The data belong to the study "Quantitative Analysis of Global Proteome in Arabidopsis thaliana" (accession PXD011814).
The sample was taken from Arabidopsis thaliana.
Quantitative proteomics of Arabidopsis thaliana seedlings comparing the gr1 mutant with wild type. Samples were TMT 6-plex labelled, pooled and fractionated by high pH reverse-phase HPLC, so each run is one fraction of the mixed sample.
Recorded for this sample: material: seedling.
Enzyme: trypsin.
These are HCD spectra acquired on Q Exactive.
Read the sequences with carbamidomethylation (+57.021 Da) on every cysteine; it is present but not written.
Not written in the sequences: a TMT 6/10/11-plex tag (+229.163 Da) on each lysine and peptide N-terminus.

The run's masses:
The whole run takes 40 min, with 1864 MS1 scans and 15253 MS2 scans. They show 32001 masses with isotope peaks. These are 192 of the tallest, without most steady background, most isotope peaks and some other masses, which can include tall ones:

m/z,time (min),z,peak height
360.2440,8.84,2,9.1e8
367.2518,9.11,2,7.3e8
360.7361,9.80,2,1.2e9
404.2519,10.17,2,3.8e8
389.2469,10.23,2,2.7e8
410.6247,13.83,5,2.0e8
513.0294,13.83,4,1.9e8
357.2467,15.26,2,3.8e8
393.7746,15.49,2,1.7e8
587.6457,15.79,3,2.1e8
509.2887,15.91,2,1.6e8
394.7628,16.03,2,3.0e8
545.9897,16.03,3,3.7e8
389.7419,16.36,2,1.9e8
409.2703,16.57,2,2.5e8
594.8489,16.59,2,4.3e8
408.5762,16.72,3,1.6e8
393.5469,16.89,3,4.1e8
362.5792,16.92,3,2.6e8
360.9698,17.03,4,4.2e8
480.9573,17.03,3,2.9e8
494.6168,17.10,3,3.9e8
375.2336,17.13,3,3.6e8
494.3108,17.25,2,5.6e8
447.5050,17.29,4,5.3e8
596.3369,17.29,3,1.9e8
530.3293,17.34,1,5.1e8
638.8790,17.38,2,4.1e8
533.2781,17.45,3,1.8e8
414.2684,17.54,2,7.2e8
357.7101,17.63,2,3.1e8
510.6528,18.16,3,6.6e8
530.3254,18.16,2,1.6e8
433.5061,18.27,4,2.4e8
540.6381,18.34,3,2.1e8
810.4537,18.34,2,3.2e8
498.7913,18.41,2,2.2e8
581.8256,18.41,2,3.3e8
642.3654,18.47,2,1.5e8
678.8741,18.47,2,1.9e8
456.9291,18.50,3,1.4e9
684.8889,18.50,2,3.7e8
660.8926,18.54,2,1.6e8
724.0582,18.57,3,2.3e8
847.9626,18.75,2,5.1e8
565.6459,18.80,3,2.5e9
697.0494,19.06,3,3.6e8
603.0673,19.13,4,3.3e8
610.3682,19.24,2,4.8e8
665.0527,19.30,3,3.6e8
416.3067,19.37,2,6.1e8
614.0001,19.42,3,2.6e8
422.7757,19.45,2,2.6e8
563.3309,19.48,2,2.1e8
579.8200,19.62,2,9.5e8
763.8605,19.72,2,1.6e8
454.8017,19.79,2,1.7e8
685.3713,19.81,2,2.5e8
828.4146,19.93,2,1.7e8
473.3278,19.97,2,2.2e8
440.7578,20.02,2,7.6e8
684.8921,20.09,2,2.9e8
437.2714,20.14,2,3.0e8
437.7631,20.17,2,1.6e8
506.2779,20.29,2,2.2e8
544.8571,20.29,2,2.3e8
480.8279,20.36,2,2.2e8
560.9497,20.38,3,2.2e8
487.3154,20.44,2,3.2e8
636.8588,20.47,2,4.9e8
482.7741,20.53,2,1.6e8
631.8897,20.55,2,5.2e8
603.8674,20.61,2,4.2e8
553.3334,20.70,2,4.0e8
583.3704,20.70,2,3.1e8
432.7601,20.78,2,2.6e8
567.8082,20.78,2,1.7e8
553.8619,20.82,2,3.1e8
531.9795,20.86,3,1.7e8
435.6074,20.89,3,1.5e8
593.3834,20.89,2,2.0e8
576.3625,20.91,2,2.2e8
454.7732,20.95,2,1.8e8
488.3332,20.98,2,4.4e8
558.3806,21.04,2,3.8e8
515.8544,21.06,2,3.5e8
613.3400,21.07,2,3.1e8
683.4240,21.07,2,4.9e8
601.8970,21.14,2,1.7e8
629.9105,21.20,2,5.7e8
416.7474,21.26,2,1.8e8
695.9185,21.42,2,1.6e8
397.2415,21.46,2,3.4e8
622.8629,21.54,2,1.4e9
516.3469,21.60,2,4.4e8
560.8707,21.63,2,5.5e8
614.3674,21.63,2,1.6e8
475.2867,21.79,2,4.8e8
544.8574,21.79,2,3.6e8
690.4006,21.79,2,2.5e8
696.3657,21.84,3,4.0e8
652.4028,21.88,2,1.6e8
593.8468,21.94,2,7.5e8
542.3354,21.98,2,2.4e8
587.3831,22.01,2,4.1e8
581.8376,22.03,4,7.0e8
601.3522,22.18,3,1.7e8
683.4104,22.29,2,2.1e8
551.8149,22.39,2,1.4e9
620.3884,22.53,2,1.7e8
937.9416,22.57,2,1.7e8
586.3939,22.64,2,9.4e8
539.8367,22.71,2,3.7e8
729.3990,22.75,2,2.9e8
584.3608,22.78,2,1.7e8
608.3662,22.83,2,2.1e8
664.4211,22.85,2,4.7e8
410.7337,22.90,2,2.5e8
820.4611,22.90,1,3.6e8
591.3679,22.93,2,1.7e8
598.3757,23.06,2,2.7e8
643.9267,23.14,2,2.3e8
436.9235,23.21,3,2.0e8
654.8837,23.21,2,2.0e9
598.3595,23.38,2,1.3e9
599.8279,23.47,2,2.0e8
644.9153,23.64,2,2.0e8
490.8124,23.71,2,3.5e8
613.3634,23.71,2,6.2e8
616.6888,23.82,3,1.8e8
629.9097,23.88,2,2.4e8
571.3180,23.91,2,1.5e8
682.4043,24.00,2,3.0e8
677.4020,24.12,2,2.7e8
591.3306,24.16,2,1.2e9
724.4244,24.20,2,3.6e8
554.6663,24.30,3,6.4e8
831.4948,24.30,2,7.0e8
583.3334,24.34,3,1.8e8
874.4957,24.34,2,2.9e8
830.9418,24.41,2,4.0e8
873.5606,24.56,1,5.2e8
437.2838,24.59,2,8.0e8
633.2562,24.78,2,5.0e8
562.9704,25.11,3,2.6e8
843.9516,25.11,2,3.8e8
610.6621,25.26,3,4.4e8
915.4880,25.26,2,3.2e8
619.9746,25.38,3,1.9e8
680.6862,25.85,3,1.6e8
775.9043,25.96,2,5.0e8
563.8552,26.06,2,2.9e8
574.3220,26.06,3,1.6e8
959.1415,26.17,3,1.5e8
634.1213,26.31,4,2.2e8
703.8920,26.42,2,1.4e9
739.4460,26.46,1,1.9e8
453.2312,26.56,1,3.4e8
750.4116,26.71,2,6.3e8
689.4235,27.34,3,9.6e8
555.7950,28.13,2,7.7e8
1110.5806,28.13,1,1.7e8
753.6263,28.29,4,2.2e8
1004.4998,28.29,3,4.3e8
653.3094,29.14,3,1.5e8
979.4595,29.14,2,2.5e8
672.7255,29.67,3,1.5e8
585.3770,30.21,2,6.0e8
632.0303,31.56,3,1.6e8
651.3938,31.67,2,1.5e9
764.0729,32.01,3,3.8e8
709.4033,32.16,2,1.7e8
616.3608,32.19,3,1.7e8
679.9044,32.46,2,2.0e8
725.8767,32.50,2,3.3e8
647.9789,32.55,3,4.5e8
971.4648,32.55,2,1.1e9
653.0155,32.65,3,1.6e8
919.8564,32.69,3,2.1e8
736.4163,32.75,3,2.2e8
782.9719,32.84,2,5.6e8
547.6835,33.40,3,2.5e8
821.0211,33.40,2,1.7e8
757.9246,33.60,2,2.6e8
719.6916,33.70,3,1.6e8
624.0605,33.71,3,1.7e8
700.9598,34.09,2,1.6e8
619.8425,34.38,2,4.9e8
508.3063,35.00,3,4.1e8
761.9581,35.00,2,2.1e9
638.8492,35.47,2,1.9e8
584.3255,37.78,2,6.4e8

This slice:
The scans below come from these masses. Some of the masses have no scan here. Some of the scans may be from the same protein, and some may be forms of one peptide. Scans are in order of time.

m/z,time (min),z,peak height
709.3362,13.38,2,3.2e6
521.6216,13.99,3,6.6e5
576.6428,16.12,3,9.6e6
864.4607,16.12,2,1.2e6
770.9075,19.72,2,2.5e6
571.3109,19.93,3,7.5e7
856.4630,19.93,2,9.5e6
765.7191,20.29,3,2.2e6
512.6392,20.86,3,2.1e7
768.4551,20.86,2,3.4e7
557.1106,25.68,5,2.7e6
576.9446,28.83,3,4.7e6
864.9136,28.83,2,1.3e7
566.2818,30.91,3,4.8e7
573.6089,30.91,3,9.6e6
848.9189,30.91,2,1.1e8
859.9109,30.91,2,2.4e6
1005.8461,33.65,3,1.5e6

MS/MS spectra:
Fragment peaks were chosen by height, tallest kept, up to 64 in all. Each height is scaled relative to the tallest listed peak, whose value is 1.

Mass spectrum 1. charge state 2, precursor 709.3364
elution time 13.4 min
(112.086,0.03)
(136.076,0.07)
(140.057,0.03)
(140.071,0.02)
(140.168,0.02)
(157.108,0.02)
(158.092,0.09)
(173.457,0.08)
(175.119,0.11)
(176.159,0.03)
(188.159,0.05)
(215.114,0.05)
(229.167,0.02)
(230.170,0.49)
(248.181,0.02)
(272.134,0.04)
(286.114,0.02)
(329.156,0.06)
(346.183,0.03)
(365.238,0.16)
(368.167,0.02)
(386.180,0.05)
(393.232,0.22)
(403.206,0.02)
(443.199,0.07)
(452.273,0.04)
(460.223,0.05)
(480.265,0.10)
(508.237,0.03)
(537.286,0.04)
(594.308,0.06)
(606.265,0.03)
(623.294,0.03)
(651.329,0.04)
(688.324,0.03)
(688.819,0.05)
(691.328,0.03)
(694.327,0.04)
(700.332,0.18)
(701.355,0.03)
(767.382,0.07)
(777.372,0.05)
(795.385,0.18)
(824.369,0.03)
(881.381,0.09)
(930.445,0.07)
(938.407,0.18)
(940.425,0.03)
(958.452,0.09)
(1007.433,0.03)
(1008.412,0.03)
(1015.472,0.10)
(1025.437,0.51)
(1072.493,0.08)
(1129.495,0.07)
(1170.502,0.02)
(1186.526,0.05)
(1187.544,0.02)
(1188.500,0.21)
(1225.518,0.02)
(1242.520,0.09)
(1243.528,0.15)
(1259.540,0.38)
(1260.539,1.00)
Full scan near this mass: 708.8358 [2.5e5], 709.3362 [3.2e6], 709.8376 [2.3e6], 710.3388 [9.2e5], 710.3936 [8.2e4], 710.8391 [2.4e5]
Ions assigned:
m/z 175.119: y1
m/z 346.183: y4
m/z 403.206: y5
m/z 460.223: y6
m/z 623.294: y7
m/z 824.369: y10
m/z 881.381: y11
m/z 938.407: y12
m/z 1025.437: y13
m/z 393.232: b1
m/z 480.265: b2
m/z 537.286: b3
m/z 594.308: b4
m/z 651.329: b5
m/z 795.385: b7
m/z 958.452: b8
m/z 1015.472: b9
m/z 1072.493: b10
m/z 1129.495: b11
m/z 1186.526: b12
m/z 157.108: y1-H2O
m/z 158.092: y1-NH3
m/z 215.114: y2-NH3
m/z 272.134: y3-NH3
m/z 329.156: y4-NH3
m/z 386.180: y5-NH3
m/z 443.199: y6-NH3
m/z 606.265: y7-NH3
m/z 1007.433: y13-H2O
m/z 1008.412: y13-NH3
m/z 777.372: b7-H2O
m/z 940.425: b8-H2O
m/z 365.238: a1
m/z 452.273: a2
m/z 767.382: a7
m/z 930.445: a8
m/z 700.332: p-H2O(2+)
m/z 112.086: R-NH3 immonium
m/z 136.076: Y immonium
m/z 230.170: tag ion
Rank 1: YSGGGGSYGGGGGR
Posterior probability: 99%
Competing matches: nothing close
Source protein: Glycine-rich RNA-binding protein 7 (RBG7, Q03250)

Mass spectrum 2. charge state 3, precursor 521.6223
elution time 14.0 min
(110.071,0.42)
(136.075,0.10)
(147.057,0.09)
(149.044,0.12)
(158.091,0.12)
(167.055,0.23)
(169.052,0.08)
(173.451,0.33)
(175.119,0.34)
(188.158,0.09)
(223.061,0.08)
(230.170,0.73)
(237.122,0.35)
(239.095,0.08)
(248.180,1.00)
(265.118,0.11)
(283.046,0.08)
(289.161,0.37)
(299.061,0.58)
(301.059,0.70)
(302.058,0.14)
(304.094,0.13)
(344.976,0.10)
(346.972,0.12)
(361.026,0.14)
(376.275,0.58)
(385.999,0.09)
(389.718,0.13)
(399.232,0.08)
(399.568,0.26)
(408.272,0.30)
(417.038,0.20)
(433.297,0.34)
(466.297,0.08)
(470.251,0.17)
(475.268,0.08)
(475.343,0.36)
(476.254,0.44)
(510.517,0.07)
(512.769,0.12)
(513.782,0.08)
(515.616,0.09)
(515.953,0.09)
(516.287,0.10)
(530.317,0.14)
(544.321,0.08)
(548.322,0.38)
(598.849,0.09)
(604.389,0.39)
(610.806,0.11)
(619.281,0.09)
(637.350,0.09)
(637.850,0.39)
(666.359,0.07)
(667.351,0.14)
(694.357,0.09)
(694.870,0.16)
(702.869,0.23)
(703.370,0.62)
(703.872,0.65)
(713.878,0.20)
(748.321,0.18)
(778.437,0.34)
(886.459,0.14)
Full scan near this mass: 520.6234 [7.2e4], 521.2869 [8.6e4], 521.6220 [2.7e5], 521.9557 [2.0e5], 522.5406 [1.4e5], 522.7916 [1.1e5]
Ions assigned:
m/z 175.119: y1
m/z 289.161: y3
m/z 619.281: y7
m/z 748.321: y8
m/z 610.806: y10(2+)
m/z 408.272: b3(2+)
m/z 637.850: b8(2+)
m/z 666.359: b9(2+)
m/z 694.870: b10(2+)
m/z 158.091: y1-NH3
m/z 515.616: p-H2O(3+)
m/z 515.953: p-NH3(3+)
m/z 230.170: tag ion
m/z 516.287: p-NH3(3+) 13C
Rank 1: LKDETGGDGGR
Posterior probability: 98%
Competing matches: nothing close
Source protein: DExH-box ATP-dependent RNA helicase DExH12 (BRR2A, Q9SYP1)

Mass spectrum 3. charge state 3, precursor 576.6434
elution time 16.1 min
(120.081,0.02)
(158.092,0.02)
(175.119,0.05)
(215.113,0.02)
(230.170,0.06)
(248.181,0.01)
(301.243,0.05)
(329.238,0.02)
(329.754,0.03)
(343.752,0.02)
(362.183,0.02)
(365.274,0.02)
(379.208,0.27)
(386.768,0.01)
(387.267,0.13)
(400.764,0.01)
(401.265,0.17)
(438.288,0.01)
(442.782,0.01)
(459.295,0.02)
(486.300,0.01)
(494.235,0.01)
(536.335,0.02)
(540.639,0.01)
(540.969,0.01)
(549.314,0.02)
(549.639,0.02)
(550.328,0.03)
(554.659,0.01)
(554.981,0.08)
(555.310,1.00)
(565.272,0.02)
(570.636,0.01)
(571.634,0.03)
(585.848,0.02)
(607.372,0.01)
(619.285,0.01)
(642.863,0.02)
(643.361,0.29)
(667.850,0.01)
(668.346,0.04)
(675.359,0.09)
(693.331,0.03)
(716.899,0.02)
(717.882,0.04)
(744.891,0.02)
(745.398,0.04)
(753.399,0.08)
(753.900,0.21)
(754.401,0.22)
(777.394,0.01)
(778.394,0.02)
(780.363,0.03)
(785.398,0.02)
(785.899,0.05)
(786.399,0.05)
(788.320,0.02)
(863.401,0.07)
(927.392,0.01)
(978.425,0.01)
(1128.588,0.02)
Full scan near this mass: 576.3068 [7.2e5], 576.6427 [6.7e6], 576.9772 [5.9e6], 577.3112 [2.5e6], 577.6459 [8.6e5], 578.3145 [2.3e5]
Ions assigned:
m/z 175.119: y1
m/z 379.208: y3
m/z 494.235: y4
m/z 565.272: y5
m/z 693.331: y6
m/z 780.363: y7
m/z 927.392: y8
m/z 329.238: b1
m/z 343.752: b2(2+)
m/z 401.265: b3(2+)
m/z 675.359: b8(2+)
m/z 158.092: y1-NH3
m/z 215.113: y2-NH3
m/z 362.183: y3-NH3
m/z 863.401: y8-CH4SO
m/z 978.425: y9-CH4SO
m/z 301.243: a1
m/z 555.310: p-CH4SO(3+)
m/z 570.636: p-H2O(3+)
m/z 120.081: F immonium
m/z 230.170: tag ion
Rank 1: VKDM(ox)SQADFGR
Posterior probability: 99%
Competing matches: nothing close
Source protein: Adenosylhomocysteinase 1 (SAHH1, O23255) (or a close relative)

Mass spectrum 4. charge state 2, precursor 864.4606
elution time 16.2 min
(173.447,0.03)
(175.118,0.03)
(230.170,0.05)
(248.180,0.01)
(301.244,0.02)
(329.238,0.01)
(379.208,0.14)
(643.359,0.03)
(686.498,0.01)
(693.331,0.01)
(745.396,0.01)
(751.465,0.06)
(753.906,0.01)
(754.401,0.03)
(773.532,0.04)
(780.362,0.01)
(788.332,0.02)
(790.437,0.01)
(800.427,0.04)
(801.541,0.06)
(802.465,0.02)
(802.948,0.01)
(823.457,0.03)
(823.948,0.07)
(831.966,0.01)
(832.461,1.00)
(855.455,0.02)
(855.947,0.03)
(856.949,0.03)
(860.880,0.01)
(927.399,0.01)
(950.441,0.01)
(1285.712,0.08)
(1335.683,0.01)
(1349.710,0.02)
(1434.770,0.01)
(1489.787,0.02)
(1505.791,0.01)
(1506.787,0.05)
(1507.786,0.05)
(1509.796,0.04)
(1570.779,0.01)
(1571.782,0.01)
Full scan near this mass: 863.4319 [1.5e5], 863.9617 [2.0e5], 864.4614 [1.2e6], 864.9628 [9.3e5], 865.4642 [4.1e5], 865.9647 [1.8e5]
The same neutral mass as scan 3, at another charge and at about the same time. Shared peaks include that scan's b1, y1, y3, y6, y7 and y8.
Ions assigned:
m/z 175.118: y1
m/z 379.208: y3
m/z 693.331: y6
m/z 780.362: y7
m/z 927.399: y8
m/z 329.238: b1
m/z 686.498: b2
m/z 1349.710: b8
m/z 1335.683: y10-CH4SO
m/z 1285.712: b8-CH4SO
m/z 301.244: a1
m/z 773.532: a3
m/z 832.461: p-CH4SO(2+)
m/z 855.455: p-H2O(2+)
m/z 855.947: p-NH3(2+)
m/z 230.170: tag ion
Rank 1: VKDM(ox)SQADFGR
Posterior probability: 99%
Competing matches: nothing close
Source protein: Adenosylhomocysteinase 1 (SAHH1, O23255) (or a close relative)

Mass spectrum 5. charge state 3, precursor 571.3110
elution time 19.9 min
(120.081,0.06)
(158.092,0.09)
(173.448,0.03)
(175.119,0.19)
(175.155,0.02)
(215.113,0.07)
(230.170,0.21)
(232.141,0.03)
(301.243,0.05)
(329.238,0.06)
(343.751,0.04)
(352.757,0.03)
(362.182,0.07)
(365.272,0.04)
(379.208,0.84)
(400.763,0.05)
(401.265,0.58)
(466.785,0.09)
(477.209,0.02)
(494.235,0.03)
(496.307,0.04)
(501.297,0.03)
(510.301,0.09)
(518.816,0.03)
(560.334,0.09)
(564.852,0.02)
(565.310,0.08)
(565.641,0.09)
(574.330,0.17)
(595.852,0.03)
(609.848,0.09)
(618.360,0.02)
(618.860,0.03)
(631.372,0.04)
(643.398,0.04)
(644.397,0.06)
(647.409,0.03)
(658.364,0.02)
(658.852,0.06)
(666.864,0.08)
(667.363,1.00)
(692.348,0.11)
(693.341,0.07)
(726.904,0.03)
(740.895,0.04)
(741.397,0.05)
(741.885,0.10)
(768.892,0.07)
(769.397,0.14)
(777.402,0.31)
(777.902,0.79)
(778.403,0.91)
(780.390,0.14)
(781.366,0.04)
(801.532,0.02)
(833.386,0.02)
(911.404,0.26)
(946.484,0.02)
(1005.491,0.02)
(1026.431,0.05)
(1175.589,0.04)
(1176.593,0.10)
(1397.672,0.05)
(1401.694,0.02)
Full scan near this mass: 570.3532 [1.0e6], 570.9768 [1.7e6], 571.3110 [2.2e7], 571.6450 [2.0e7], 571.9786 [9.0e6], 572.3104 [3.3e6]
Compared with scan 4, this peptide measures about 16.00 Da lighter. The peaks in common include that scan's b1, y1 and y3. Moved by the same mass: that scan's y8 to 911.404.
Ions assigned:
m/z 175.119: y1
m/z 232.141: y2
m/z 379.208: y3
m/z 494.235: y4
m/z 911.404: y8
m/z 1026.431: y9
m/z 692.348: y10(2+)
m/z 329.238: b1
m/z 343.751: b2(2+)
m/z 401.265: b3(2+)
m/z 466.785: b4(2+)
m/z 510.301: b5(2+)
m/z 574.330: b6(2+)
m/z 609.848: b7(2+)
m/z 667.363: b8(2+)
m/z 740.895: b9(2+)
m/z 158.092: y1-NH3
m/z 215.113: y2-NH3
m/z 362.182: y3-NH3
m/z 477.209: y4-NH3
m/z 501.297: b5-H2O(2+)
m/z 658.852: b8-NH3(2+)
m/z 301.243: a1
m/z 565.310: p-H2O(3+)
m/z 565.641: p-NH3(3+)
m/z 120.081: F immonium
m/z 230.170: tag ion
m/z 741.397: b9(2+) 13C
Rank 1: VKDMSQADFGR
Posterior probability: 99%
Competing matches: nothing close
Source protein: Adenosylhomocysteinase 1 (SAHH1, O23255) (or a close relative)

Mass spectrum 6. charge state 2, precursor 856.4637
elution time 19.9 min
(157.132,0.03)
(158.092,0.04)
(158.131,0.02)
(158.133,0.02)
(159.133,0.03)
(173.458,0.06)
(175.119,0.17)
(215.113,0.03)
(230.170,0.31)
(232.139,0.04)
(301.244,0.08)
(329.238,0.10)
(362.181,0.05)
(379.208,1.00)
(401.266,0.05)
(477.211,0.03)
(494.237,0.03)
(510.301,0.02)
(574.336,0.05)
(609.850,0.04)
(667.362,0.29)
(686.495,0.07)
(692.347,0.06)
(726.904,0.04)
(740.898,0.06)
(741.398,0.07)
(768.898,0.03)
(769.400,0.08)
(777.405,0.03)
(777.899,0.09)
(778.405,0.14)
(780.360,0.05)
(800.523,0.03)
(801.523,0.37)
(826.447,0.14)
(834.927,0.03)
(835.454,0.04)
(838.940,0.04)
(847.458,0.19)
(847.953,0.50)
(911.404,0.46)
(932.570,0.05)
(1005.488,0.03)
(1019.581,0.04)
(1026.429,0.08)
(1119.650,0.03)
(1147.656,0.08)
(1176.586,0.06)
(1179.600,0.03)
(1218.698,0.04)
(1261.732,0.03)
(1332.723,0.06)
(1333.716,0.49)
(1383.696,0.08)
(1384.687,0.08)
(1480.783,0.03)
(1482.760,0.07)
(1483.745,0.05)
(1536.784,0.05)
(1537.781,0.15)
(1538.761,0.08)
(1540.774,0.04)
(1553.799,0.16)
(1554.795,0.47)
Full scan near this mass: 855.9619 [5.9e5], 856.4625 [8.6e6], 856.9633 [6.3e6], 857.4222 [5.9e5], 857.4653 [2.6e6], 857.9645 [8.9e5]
Same neutral mass as scan 5, in a different charge state and at about the same time. Shared peaks include scan 5's b9(2+), y1, y2, y3, y4, y8, y9 and y10(2+).
Ions assigned:
m/z 175.119: y1
m/z 232.139: y2
m/z 379.208: y3
m/z 494.237: y4
m/z 780.360: y7
m/z 911.404: y8
m/z 1026.429: y9
m/z 1383.696: y10
m/z 692.347: y10(2+)
m/z 329.238: b1
m/z 686.495: b2
m/z 801.523: b3
m/z 932.570: b4
m/z 1019.581: b5
m/z 510.301: b5(2+)
m/z 1147.656: b6
m/z 574.336: b6(2+)
m/z 1218.698: b7
m/z 609.850: b7(2+)
m/z 1333.716: b8
m/z 667.362: b8(2+)
m/z 1480.783: b9
m/z 740.898: b9(2+)
m/z 769.400: b10(2+)
m/z 158.092: y1-NH3
m/z 215.113: y2-NH3
m/z 362.181: y3-NH3
m/z 477.211: y4-NH3
m/z 301.244: a1
m/z 847.458: p-H2O(2+)
m/z 847.953: p-NH3(2+)
m/z 230.170: tag ion
m/z 741.398: b9(2+) 13C
Rank 1: VKDMSQADFGR
Posterior probability: 99%
Competing matches: nothing close
Source protein: Adenosylhomocysteinase 1 (SAHH1, O23255) (or a close relative)

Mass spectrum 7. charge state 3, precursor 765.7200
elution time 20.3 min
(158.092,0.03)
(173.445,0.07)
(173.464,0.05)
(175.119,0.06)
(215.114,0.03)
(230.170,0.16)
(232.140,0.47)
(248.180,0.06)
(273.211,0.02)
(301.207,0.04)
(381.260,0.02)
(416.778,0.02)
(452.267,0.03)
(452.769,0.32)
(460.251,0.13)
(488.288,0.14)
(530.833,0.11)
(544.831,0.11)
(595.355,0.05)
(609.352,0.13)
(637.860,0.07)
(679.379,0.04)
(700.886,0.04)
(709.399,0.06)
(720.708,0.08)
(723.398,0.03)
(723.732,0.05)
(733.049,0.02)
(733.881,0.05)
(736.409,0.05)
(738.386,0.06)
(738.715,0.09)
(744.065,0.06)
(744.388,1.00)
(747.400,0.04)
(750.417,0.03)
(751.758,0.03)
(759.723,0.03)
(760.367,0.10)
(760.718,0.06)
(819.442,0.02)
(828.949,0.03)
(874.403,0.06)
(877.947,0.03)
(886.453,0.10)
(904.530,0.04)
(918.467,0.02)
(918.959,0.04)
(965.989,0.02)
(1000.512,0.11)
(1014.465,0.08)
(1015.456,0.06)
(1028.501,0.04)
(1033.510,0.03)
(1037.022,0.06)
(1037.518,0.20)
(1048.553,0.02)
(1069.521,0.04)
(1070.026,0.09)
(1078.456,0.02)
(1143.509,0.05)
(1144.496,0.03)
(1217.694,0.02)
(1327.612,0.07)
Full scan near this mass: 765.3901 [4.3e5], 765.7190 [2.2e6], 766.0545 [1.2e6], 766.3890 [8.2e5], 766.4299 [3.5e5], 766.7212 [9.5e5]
Ions assigned:
m/z 175.119: y1
m/z 232.140: y2
m/z 460.251: y4
m/z 874.403: y8
m/z 1078.456: y10
m/z 301.207: b1
m/z 904.530: b4
m/z 452.769: b4(2+)
m/z 488.288: b5(2+)
m/z 544.831: b6(2+)
m/z 1217.694: b7
m/z 609.352: b7(2+)
m/z 637.860: b8(2+)
m/z 158.092: y1-NH3
m/z 215.114: y2-NH3
m/z 1014.465: y10-CH4SO
m/z 1143.509: y11-CH4SO
m/z 965.989: b14-H2O(2+)
m/z 273.211: a1
m/z 744.388: p-CH4SO(3+)
m/z 759.723: p-H2O(3+)
m/z 230.170: tag ion
Rank 1: AMKDAIEGM(ox)NGQDLDGR
Posterior probability: 99%
Competing matches: nothing close
Source protein: Glycine-rich RNA-binding protein 7 (RBG7, Q03250)

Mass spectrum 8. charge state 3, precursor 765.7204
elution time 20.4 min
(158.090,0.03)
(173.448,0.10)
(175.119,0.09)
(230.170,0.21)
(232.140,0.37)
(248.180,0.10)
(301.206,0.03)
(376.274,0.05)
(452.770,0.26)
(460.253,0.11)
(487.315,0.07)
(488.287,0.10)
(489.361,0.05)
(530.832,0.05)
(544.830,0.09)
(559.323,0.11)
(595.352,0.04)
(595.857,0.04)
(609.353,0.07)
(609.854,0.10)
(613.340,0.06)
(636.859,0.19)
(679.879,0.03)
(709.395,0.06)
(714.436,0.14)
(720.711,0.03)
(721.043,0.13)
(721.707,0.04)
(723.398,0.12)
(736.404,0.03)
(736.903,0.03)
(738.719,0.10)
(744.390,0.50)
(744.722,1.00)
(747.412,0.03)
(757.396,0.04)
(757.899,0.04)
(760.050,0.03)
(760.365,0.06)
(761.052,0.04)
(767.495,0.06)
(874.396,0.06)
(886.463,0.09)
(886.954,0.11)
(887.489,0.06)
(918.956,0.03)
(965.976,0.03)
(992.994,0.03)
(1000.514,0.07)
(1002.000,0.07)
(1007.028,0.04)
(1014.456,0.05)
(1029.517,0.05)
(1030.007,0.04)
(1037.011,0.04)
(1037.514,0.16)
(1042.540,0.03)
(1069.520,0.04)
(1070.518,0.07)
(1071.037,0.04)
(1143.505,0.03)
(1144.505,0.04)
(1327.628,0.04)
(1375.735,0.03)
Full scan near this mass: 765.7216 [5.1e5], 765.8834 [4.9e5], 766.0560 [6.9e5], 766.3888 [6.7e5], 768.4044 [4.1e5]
Same precursor as scan 7 and at about the same time. The peaks in common include scan 7's b4(2+), b5(2+), b6(2+), b7(2+), y1, y2, y4 and y8.
Ions assigned:
m/z 175.119: y1
m/z 232.140: y2
m/z 460.253: y4
m/z 760.365: y7
m/z 874.396: y8
m/z 301.206: b1
m/z 452.770: b4(2+)
m/z 488.287: b5(2+)
m/z 544.830: b6(2+)
m/z 609.353: b7(2+)
m/z 158.090: y1-NH3
m/z 1014.456: y10-CH4SO
m/z 1143.505: y11-CH4SO
m/z 1327.628: y13-CH4SO
m/z 744.390: p-CH4SO(3+)
m/z 760.050: p-NH3(3+)
m/z 230.170: tag ion
m/z 609.854: b7(2+) 13C
m/z 744.722: p-CH4SO(3+) 13C
m/z 1144.505: y11-CH4SO 13C
Rank 1: AMKDAIEGM(ox)NGQDLDGR
Posterior probability: 99%
Competing matches: nothing close
Source protein: Glycine-rich RNA-binding protein 7 (RBG7, Q03250)

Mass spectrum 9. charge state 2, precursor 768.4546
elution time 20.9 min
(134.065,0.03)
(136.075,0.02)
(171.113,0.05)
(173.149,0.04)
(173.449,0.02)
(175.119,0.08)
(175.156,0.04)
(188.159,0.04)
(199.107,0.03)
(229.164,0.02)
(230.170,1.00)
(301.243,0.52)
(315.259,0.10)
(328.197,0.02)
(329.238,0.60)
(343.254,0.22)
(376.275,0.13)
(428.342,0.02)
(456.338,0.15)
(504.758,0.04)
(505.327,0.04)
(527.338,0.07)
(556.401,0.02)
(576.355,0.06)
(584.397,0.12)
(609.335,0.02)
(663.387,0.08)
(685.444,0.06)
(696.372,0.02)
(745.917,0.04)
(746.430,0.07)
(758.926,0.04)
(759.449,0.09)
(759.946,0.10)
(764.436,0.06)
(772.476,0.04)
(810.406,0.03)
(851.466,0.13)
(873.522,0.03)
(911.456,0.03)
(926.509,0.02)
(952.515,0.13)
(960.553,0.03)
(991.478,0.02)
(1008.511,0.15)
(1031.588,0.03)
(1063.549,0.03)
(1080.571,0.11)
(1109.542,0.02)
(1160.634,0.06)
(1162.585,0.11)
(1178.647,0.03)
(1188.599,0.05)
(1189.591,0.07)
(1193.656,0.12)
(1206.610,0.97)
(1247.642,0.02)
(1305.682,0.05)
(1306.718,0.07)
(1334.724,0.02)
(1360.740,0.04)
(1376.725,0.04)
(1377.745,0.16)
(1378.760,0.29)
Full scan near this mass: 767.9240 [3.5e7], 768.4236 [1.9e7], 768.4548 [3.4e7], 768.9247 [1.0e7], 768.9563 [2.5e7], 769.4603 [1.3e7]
Ions assigned:
m/z 376.275: y1
m/z 576.355: y3
m/z 663.387: y4
m/z 764.436: y5
m/z 851.466: y6
m/z 952.515: y7
m/z 1080.571: y8
m/z 1193.656: y9
m/z 343.254: b1
m/z 456.338: b2
m/z 584.397: b3
m/z 685.444: b4
m/z 772.476: b5
m/z 873.522: b6
m/z 960.553: b7
m/z 1031.588: b8
m/z 1160.634: b9
m/z 746.430: y5-H2O
m/z 1063.549: y8-NH3
m/z 315.259: a1
m/z 428.342: a2
m/z 556.401: a3
m/z 759.449: p-H2O(2+)
m/z 759.946: p-NH3(2+)
m/z 230.170: tag ion
Rank 1: LLQTSTSAEK
Posterior probability: 99%
Competing matches: nothing close
Source protein: Proteasome subunit alpha type-4-A (PAC1, O81148)
Probably mixed in: VPTPTNSYTGIR [z=2] - y1 175.119, b3 527.338, y5 609.335, y7 810.406, y8 911.456, b7 926.509, y9 1008.511, y11 1206.610, b10 1247.642

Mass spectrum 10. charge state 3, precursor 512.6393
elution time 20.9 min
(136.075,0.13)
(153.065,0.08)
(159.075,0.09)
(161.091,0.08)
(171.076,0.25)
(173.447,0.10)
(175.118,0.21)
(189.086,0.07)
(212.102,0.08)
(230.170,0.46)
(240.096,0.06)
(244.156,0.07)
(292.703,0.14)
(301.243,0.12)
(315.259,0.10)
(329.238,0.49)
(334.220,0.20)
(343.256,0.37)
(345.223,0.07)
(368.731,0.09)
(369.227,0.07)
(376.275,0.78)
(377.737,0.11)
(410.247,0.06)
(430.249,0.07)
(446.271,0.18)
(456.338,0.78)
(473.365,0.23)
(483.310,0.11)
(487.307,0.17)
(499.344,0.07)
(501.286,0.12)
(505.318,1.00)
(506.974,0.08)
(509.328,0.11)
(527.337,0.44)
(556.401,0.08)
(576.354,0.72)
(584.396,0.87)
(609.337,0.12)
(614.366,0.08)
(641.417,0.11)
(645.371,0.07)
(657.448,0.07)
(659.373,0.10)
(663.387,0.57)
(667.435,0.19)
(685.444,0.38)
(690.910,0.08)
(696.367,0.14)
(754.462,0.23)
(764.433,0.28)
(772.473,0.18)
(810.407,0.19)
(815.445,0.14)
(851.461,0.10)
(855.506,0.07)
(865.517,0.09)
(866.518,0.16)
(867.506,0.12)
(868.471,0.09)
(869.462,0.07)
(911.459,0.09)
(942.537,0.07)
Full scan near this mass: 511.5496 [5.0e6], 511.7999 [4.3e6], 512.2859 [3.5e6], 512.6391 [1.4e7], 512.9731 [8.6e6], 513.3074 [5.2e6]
The same neutral mass as scan 9, at another charge and at about the same time. Shared peaks include that scan's b3, b4, b5, y1, y3, y4, y5 and y6.
Ions assigned:
m/z 376.275: y1
m/z 505.318: y2
m/z 576.354: y3
m/z 663.387: y4
m/z 764.433: y5
m/z 851.461: y6
m/z 343.256: b1
m/z 456.338: b2
m/z 584.396: b3
m/z 685.444: b4
m/z 772.473: b5
m/z 487.307: y2-H2O
m/z 244.156: y2-H2O(2+)
m/z 645.371: y4-H2O
m/z 667.435: b4-H2O
m/z 754.462: b5-H2O
m/z 855.506: b6-H2O
m/z 942.537: b7-H2O
m/z 315.259: a1
m/z 556.401: a3
m/z 657.448: a4
m/z 159.075: SA internal
m/z 161.091: TS-CO internal
m/z 171.076: TS-H2O internal
m/z 189.086: TS internal
m/z 230.170: tag ion
Rank 1: LLQTSTSAEK
Posterior probability: 99%
Competing matches: nothing close
Source protein: Proteasome subunit alpha type-4-A (PAC1, O81148)

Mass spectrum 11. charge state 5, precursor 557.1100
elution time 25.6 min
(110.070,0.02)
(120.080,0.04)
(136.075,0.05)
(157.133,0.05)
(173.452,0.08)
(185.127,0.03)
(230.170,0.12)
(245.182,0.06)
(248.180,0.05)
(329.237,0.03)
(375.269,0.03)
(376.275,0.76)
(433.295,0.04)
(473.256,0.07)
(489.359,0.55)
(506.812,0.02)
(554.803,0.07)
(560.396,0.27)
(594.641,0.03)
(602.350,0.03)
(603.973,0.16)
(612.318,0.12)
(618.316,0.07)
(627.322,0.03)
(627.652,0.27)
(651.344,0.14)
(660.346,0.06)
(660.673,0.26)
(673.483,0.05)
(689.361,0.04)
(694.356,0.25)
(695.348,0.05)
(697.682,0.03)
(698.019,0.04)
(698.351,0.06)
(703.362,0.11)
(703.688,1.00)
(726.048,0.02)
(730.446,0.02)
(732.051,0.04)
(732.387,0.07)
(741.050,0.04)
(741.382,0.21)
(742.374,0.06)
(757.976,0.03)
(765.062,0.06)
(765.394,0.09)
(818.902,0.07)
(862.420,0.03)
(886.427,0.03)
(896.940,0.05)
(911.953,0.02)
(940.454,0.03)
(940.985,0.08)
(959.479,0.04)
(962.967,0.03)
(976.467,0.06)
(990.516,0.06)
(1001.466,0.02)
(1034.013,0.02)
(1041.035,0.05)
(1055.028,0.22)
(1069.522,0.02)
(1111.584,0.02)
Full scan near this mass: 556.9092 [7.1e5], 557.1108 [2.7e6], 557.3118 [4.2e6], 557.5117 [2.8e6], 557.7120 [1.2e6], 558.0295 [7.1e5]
Ions assigned:
m/z 376.275: y1
m/z 489.359: y2
m/z 245.182: y2(2+)
m/z 560.396: y3
m/z 673.483: y4
m/z 473.256: b2
m/z 554.803: b5(2+)
m/z 612.318: b6(2+)
m/z 603.973: b11(3+)
m/z 627.652: b12(3+)
m/z 990.516: b13(2+)
m/z 660.673: b13(3+)
m/z 1055.028: b14(2+)
m/z 703.688: b14(3+)
m/z 741.382: b15(3+)
m/z 765.062: b16(3+)
m/z 618.316: b3-H2O
m/z 689.361: b8-H2O(2+)
m/z 896.940: b11-NH3(2+)
m/z 157.133: LA-CO internal
m/z 185.127: LA internal
m/z 136.075: Y immonium
m/z 230.170: tag ion
m/z 765.394: b16(3+) 13C
Rank 1: QDYKDDATREEAVELALK
Posterior probability: 99%
Competing matches: nothing close
Source protein: Proteasome subunit alpha type-4-A (PAC1, O81148)

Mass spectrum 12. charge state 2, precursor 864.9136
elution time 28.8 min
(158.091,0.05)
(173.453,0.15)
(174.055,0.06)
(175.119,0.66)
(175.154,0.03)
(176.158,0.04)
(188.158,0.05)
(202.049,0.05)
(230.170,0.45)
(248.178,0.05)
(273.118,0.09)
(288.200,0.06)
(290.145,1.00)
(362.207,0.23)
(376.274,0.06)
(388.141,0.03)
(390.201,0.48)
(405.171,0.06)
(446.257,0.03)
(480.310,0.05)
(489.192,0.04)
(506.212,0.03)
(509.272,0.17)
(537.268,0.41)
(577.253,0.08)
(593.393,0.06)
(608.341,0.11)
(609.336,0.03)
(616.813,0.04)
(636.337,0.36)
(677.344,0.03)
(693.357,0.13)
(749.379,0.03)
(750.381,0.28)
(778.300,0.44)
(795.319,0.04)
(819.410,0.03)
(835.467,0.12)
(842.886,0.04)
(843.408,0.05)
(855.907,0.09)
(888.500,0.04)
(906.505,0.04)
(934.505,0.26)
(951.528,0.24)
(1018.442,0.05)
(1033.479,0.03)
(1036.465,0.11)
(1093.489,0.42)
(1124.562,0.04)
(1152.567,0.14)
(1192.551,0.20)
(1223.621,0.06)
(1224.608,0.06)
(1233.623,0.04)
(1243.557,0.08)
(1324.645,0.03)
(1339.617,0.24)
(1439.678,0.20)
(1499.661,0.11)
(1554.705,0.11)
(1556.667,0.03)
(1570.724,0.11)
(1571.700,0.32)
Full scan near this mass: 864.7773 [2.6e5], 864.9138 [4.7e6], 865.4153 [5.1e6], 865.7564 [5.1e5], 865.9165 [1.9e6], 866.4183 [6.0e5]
Ions assigned:
m/z 175.119: y1
m/z 290.145: y2
m/z 405.171: y3
m/z 506.212: y4
m/z 577.253: y5
m/z 795.319: y6
m/z 1036.465: y9
m/z 1093.489: y10
m/z 1192.551: y11
m/z 1339.617: y12
m/z 390.201: b1
m/z 537.268: b2
m/z 636.337: b3
m/z 693.357: b4
m/z 750.381: b5
m/z 934.505: b7
m/z 1152.567: b8
m/z 1223.621: b9
m/z 1324.645: b10
m/z 1439.678: b11
m/z 1554.705: b12
m/z 158.091: y1-NH3
m/z 273.118: y2-NH3
m/z 388.141: y3-NH3
m/z 489.192: y4-NH3
m/z 778.300: y6-NH3
m/z 1018.442: y9-H2O
m/z 362.207: a1
m/z 509.272: a2
m/z 608.341: a3
m/z 906.505: a7
m/z 855.907: p-H2O(2+)
m/z 230.170: tag ion
Rank 1: CFVGGLAW(diox)ATDDR
Posterior probability: 90%
Competing matches: nothing close
Source protein: Glycine-rich RNA-binding protein 7 (RBG7, Q03250)

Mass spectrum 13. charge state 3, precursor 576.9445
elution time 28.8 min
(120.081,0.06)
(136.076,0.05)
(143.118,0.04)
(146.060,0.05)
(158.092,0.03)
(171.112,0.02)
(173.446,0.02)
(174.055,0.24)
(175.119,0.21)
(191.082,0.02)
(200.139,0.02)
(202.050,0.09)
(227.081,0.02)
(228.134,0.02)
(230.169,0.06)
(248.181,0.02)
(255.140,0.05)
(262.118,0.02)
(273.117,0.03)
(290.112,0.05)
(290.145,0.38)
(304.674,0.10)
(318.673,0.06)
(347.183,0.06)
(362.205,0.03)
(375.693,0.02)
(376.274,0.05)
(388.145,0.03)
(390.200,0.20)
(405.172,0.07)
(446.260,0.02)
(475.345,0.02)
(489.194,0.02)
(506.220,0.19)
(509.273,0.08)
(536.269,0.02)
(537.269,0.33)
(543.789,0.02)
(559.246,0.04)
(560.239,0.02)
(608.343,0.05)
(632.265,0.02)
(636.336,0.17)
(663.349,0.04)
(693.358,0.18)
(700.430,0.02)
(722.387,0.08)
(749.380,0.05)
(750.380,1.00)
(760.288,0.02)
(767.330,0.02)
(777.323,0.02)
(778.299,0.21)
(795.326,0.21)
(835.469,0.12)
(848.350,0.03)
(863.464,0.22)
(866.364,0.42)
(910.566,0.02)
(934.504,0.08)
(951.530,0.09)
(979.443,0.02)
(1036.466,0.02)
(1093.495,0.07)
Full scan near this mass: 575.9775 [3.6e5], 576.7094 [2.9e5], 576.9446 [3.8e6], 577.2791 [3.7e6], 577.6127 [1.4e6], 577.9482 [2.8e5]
Same neutral mass as scan 12, at another charge and at about the same time. The peaks in common include scan 12's b7, y1, y2, y3, y4, y6, y9 and y10.
Ions assigned:
m/z 175.119: y1
m/z 290.145: y2
m/z 405.172: y3
m/z 506.220: y4
m/z 795.326: y6
m/z 866.364: y7
m/z 979.443: y8
m/z 1036.466: y9
m/z 1093.495: y10
m/z 390.200: b1
m/z 537.269: b2
m/z 636.336: b3
m/z 693.358: b4
m/z 750.380: b5
m/z 863.464: b6
m/z 934.504: b7
m/z 158.092: y1-NH3
m/z 273.117: y2-NH3
m/z 388.145: y3-NH3
m/z 489.194: y4-NH3
m/z 559.246: y5-H2O
m/z 778.299: y6-NH3
m/z 848.350: y7-H2O
m/z 362.205: a1
m/z 509.273: a2
m/z 608.343: a3
m/z 722.387: a5
m/z 835.469: a6
m/z 143.118: GL-CO internal
m/z 171.112: GL internal
m/z 228.134: GGL internal
m/z 262.118: AW(diox)-CO internal
m/z 290.112: AW(diox) internal
m/z 120.081: F immonium
m/z 230.169: tag ion
Rank 1: CFVGGLAW(diox)ATDDR
Posterior probability: 90%
Competing matches: nothing close
Source protein: Glycine-rich RNA-binding protein 7 (RBG7, Q03250)

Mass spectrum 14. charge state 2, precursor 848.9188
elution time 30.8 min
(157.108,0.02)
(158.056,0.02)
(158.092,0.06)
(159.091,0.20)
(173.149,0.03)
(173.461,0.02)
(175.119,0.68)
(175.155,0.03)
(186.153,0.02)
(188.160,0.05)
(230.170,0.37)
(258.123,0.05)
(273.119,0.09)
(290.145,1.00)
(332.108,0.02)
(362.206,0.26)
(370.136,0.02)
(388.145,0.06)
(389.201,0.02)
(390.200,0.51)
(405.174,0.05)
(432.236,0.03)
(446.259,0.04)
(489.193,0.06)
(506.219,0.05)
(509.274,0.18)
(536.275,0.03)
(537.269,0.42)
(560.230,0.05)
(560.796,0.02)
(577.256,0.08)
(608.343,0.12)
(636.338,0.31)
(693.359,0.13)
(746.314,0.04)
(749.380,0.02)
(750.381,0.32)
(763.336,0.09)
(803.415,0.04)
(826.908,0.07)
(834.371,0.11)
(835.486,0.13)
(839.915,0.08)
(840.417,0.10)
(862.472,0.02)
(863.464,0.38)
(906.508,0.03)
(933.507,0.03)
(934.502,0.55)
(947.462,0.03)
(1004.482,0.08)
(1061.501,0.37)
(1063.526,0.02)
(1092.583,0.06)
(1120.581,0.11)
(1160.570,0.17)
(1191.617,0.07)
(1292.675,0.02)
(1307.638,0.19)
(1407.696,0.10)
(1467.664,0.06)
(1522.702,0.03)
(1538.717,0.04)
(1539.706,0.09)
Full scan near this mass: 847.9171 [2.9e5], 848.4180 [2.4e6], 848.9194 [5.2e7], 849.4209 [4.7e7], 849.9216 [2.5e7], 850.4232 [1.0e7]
Compared with scan 13, this peptide measures about 31.99 Da lighter. Recurring here: scan 13's b4, b5, b6, b7, y1, y2, y3 and y4. Moved by the same mass: that scan's y6 to 763.336, y7 to 834.371, y8 to 947.462, y9 to 1004.482, y10 to 1061.501.
Ions assigned:
m/z 175.119: y1
m/z 290.145: y2
m/z 405.174: y3
m/z 506.219: y4
m/z 577.256: y5
m/z 763.336: y6
m/z 834.371: y7
m/z 947.462: y8
m/z 1004.482: y9
m/z 1061.501: y10
m/z 1160.570: y11
m/z 1307.638: y12
m/z 390.200: b1
m/z 537.269: b2
m/z 636.338: b3
m/z 693.359: b4
m/z 750.381: b5
m/z 863.464: b6
m/z 934.502: b7
m/z 1120.581: b8
m/z 1191.617: b9
m/z 1292.675: b10
m/z 1407.696: b11
m/z 157.108: y1-H2O
m/z 158.092: y1-NH3
m/z 273.119: y2-NH3
m/z 388.145: y3-NH3
m/z 489.193: y4-NH3
m/z 560.230: y5-NH3
m/z 746.314: y6-NH3
m/z 362.206: a1
m/z 509.274: a2
m/z 608.343: a3
m/z 906.508: a7
m/z 1092.583: a8
m/z 839.915: p-H2O(2+)
m/z 258.123: AW internal
m/z 332.108: TDD internal
m/z 159.091: W immonium
m/z 230.170: tag ion
m/z 840.417: p-H2O(2+) 13C
Rank 1: CFVGGLAWATDDR
Posterior probability: 99%
Competing matches: nothing close
Source protein: Glycine-rich RNA-binding protein 7 (RBG7, Q03250)

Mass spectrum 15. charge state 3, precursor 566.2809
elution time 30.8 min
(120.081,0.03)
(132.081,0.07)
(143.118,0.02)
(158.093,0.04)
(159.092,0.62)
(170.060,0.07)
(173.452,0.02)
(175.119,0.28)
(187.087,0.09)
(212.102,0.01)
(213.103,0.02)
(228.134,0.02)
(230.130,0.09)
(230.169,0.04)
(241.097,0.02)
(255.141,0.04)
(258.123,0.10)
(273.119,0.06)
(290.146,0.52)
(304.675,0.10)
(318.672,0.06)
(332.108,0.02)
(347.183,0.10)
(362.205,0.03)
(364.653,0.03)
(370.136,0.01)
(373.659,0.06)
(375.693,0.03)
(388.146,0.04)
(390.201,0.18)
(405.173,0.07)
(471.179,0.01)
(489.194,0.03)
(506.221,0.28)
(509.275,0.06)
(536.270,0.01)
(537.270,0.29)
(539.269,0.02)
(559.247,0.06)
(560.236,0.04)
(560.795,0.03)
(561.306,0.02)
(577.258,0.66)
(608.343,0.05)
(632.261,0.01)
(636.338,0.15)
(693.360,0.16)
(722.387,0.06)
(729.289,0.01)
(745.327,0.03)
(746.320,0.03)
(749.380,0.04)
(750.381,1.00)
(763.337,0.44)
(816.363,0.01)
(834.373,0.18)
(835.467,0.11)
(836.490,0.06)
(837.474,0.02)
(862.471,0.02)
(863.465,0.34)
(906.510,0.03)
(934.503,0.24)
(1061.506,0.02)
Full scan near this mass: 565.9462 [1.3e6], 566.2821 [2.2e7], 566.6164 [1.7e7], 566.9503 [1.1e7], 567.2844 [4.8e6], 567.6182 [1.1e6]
Same neutral mass as scan 14, at another charge and at about the same time. Shared peaks include scan 14's y1, y2, y3, y4, y5, y6, y7 and y10.
Ions assigned:
m/z 175.119: y1
m/z 290.146: y2
m/z 405.173: y3
m/z 506.221: y4
m/z 577.258: y5
m/z 763.337: y6
m/z 834.373: y7
m/z 1061.506: y10
m/z 390.201: b1
m/z 537.270: b2
m/z 636.338: b3
m/z 693.360: b4
m/z 750.381: b5
m/z 863.465: b6
m/z 934.503: b7
m/z 158.093: y1-NH3
m/z 273.119: y2-NH3
m/z 388.146: y3-NH3
m/z 489.194: y4-NH3
m/z 559.247: y5-H2O
m/z 560.236: y5-NH3
m/z 745.327: y6-H2O
m/z 373.659: y6-NH3(2+)
m/z 816.363: y7-H2O
m/z 362.205: a1
m/z 509.275: a2
m/z 608.343: a3
m/z 722.387: a5
m/z 835.467: a6
m/z 906.510: a7
m/z 228.134: GGL internal
m/z 230.130: AW-CO internal
m/z 258.123: AW internal
m/z 332.108: TDD internal
m/z 120.081: F immonium
m/z 159.092: W immonium
m/z 230.169: tag ion
Rank 1: CFVGGLAWATDDR
Posterior probability: 99%
Competing matches: nothing close
Source protein: Glycine-rich RNA-binding protein 7 (RBG7, Q03250)

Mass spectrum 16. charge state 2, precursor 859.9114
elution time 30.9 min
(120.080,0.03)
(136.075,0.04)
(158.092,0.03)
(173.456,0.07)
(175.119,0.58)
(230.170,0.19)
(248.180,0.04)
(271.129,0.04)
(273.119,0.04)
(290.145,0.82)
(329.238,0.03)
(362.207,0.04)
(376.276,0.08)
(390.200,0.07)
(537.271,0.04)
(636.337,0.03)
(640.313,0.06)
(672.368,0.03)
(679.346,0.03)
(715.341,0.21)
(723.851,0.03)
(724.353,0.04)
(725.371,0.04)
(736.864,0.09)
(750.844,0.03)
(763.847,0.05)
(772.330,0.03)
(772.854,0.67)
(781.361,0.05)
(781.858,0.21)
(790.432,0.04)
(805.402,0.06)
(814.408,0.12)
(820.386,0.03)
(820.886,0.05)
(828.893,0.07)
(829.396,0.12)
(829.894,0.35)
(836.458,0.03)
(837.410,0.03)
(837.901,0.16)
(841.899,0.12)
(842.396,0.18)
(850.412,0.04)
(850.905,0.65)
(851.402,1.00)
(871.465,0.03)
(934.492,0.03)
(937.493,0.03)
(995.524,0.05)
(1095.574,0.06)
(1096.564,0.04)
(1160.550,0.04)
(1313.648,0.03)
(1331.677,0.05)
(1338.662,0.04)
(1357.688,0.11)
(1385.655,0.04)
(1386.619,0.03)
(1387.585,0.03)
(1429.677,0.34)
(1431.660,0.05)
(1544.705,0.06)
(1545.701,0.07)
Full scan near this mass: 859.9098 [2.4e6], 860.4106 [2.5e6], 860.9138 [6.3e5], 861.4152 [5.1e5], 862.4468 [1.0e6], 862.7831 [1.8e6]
Against scan 14, the neutral mass is about 21.99 Da heavier. Shared peaks include that scan's b1, b2, b3, b7, y1 and y2. Moved by the same mass: that scan's b11 to 1429.677.
Ions assigned:
m/z 175.119: y1
m/z 290.145: y2
m/z 390.200: b1
m/z 537.271: b2
m/z 636.337: b3
m/z 934.492: b7
m/z 1429.677: b11
m/z 1544.705: b12
m/z 158.092: y1-NH3
m/z 273.119: y2-NH3
m/z 362.207: a1
m/z 850.905: p-H2O(2+)
m/z 851.402: p-NH3(2+)
m/z 120.080: F immonium
m/z 230.170: tag ion
m/z 1545.701: b12 13C
Rank 1: CFVGGLAWATDDR with a sodium ion in place of a proton (+21.982 Da); the site is not settled
Posterior probability: 90%
Competing matches: nothing close
Source protein: Glycine-rich RNA-binding protein 7 (RBG7, Q03250)

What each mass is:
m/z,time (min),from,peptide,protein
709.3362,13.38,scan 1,YSGGGGSYGGGGGR,RBG7
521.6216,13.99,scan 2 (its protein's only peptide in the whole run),LKDETGGDGGR,BRR2A (rests on one peptide)
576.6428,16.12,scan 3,VKDM(ox)SQADFGR,SAHH1 (or a close relative)
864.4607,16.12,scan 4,VKDM(ox)SQADFGR,SAHH1 (or a close relative)
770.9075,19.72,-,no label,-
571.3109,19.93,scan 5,VKDMSQADFGR,SAHH1 (or a close relative)
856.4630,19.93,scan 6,VKDMSQADFGR,SAHH1 (or a close relative)
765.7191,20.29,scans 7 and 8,AMKDAIEGM(ox)NGQDLDGR,RBG7
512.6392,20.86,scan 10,LLQTSTSAEK,PAC1
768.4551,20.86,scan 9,LLQTSTSAEK,PAC1
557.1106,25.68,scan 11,QDYKDDATREEAVELALK,PAC1
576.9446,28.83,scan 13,CFVGGLAW(diox)ATDDR,RBG7
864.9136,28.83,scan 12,CFVGGLAW(diox)ATDDR,RBG7
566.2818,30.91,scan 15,CFVGGLAWATDDR,RBG7
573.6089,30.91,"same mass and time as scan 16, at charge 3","CFVGGLAWATDDR, carrying a sodium ion in place of a proton (+21.982 Da) at an undetermined site",RBG7
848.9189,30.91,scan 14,CFVGGLAWATDDR,RBG7
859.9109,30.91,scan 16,"CFVGGLAWATDDR, carrying a sodium ion in place of a proton (+21.982 Da) at an undetermined site",RBG7
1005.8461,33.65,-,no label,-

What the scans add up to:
- Scans 1, 7, 8, 12, 13, 14, 15 and 16: 3 peptides of Glycine-rich RNA-binding protein 7 (RBG7, Q03250). These scans cover residues 10-22, 61-77 and 111-124 of its 176 residues.
- Scans 9, 10 and 11: 2 peptides of Proteasome subunit alpha type-4-A (PAC1, O81148). These scans cover residues 55-64 and 177-194 of its 250 residues.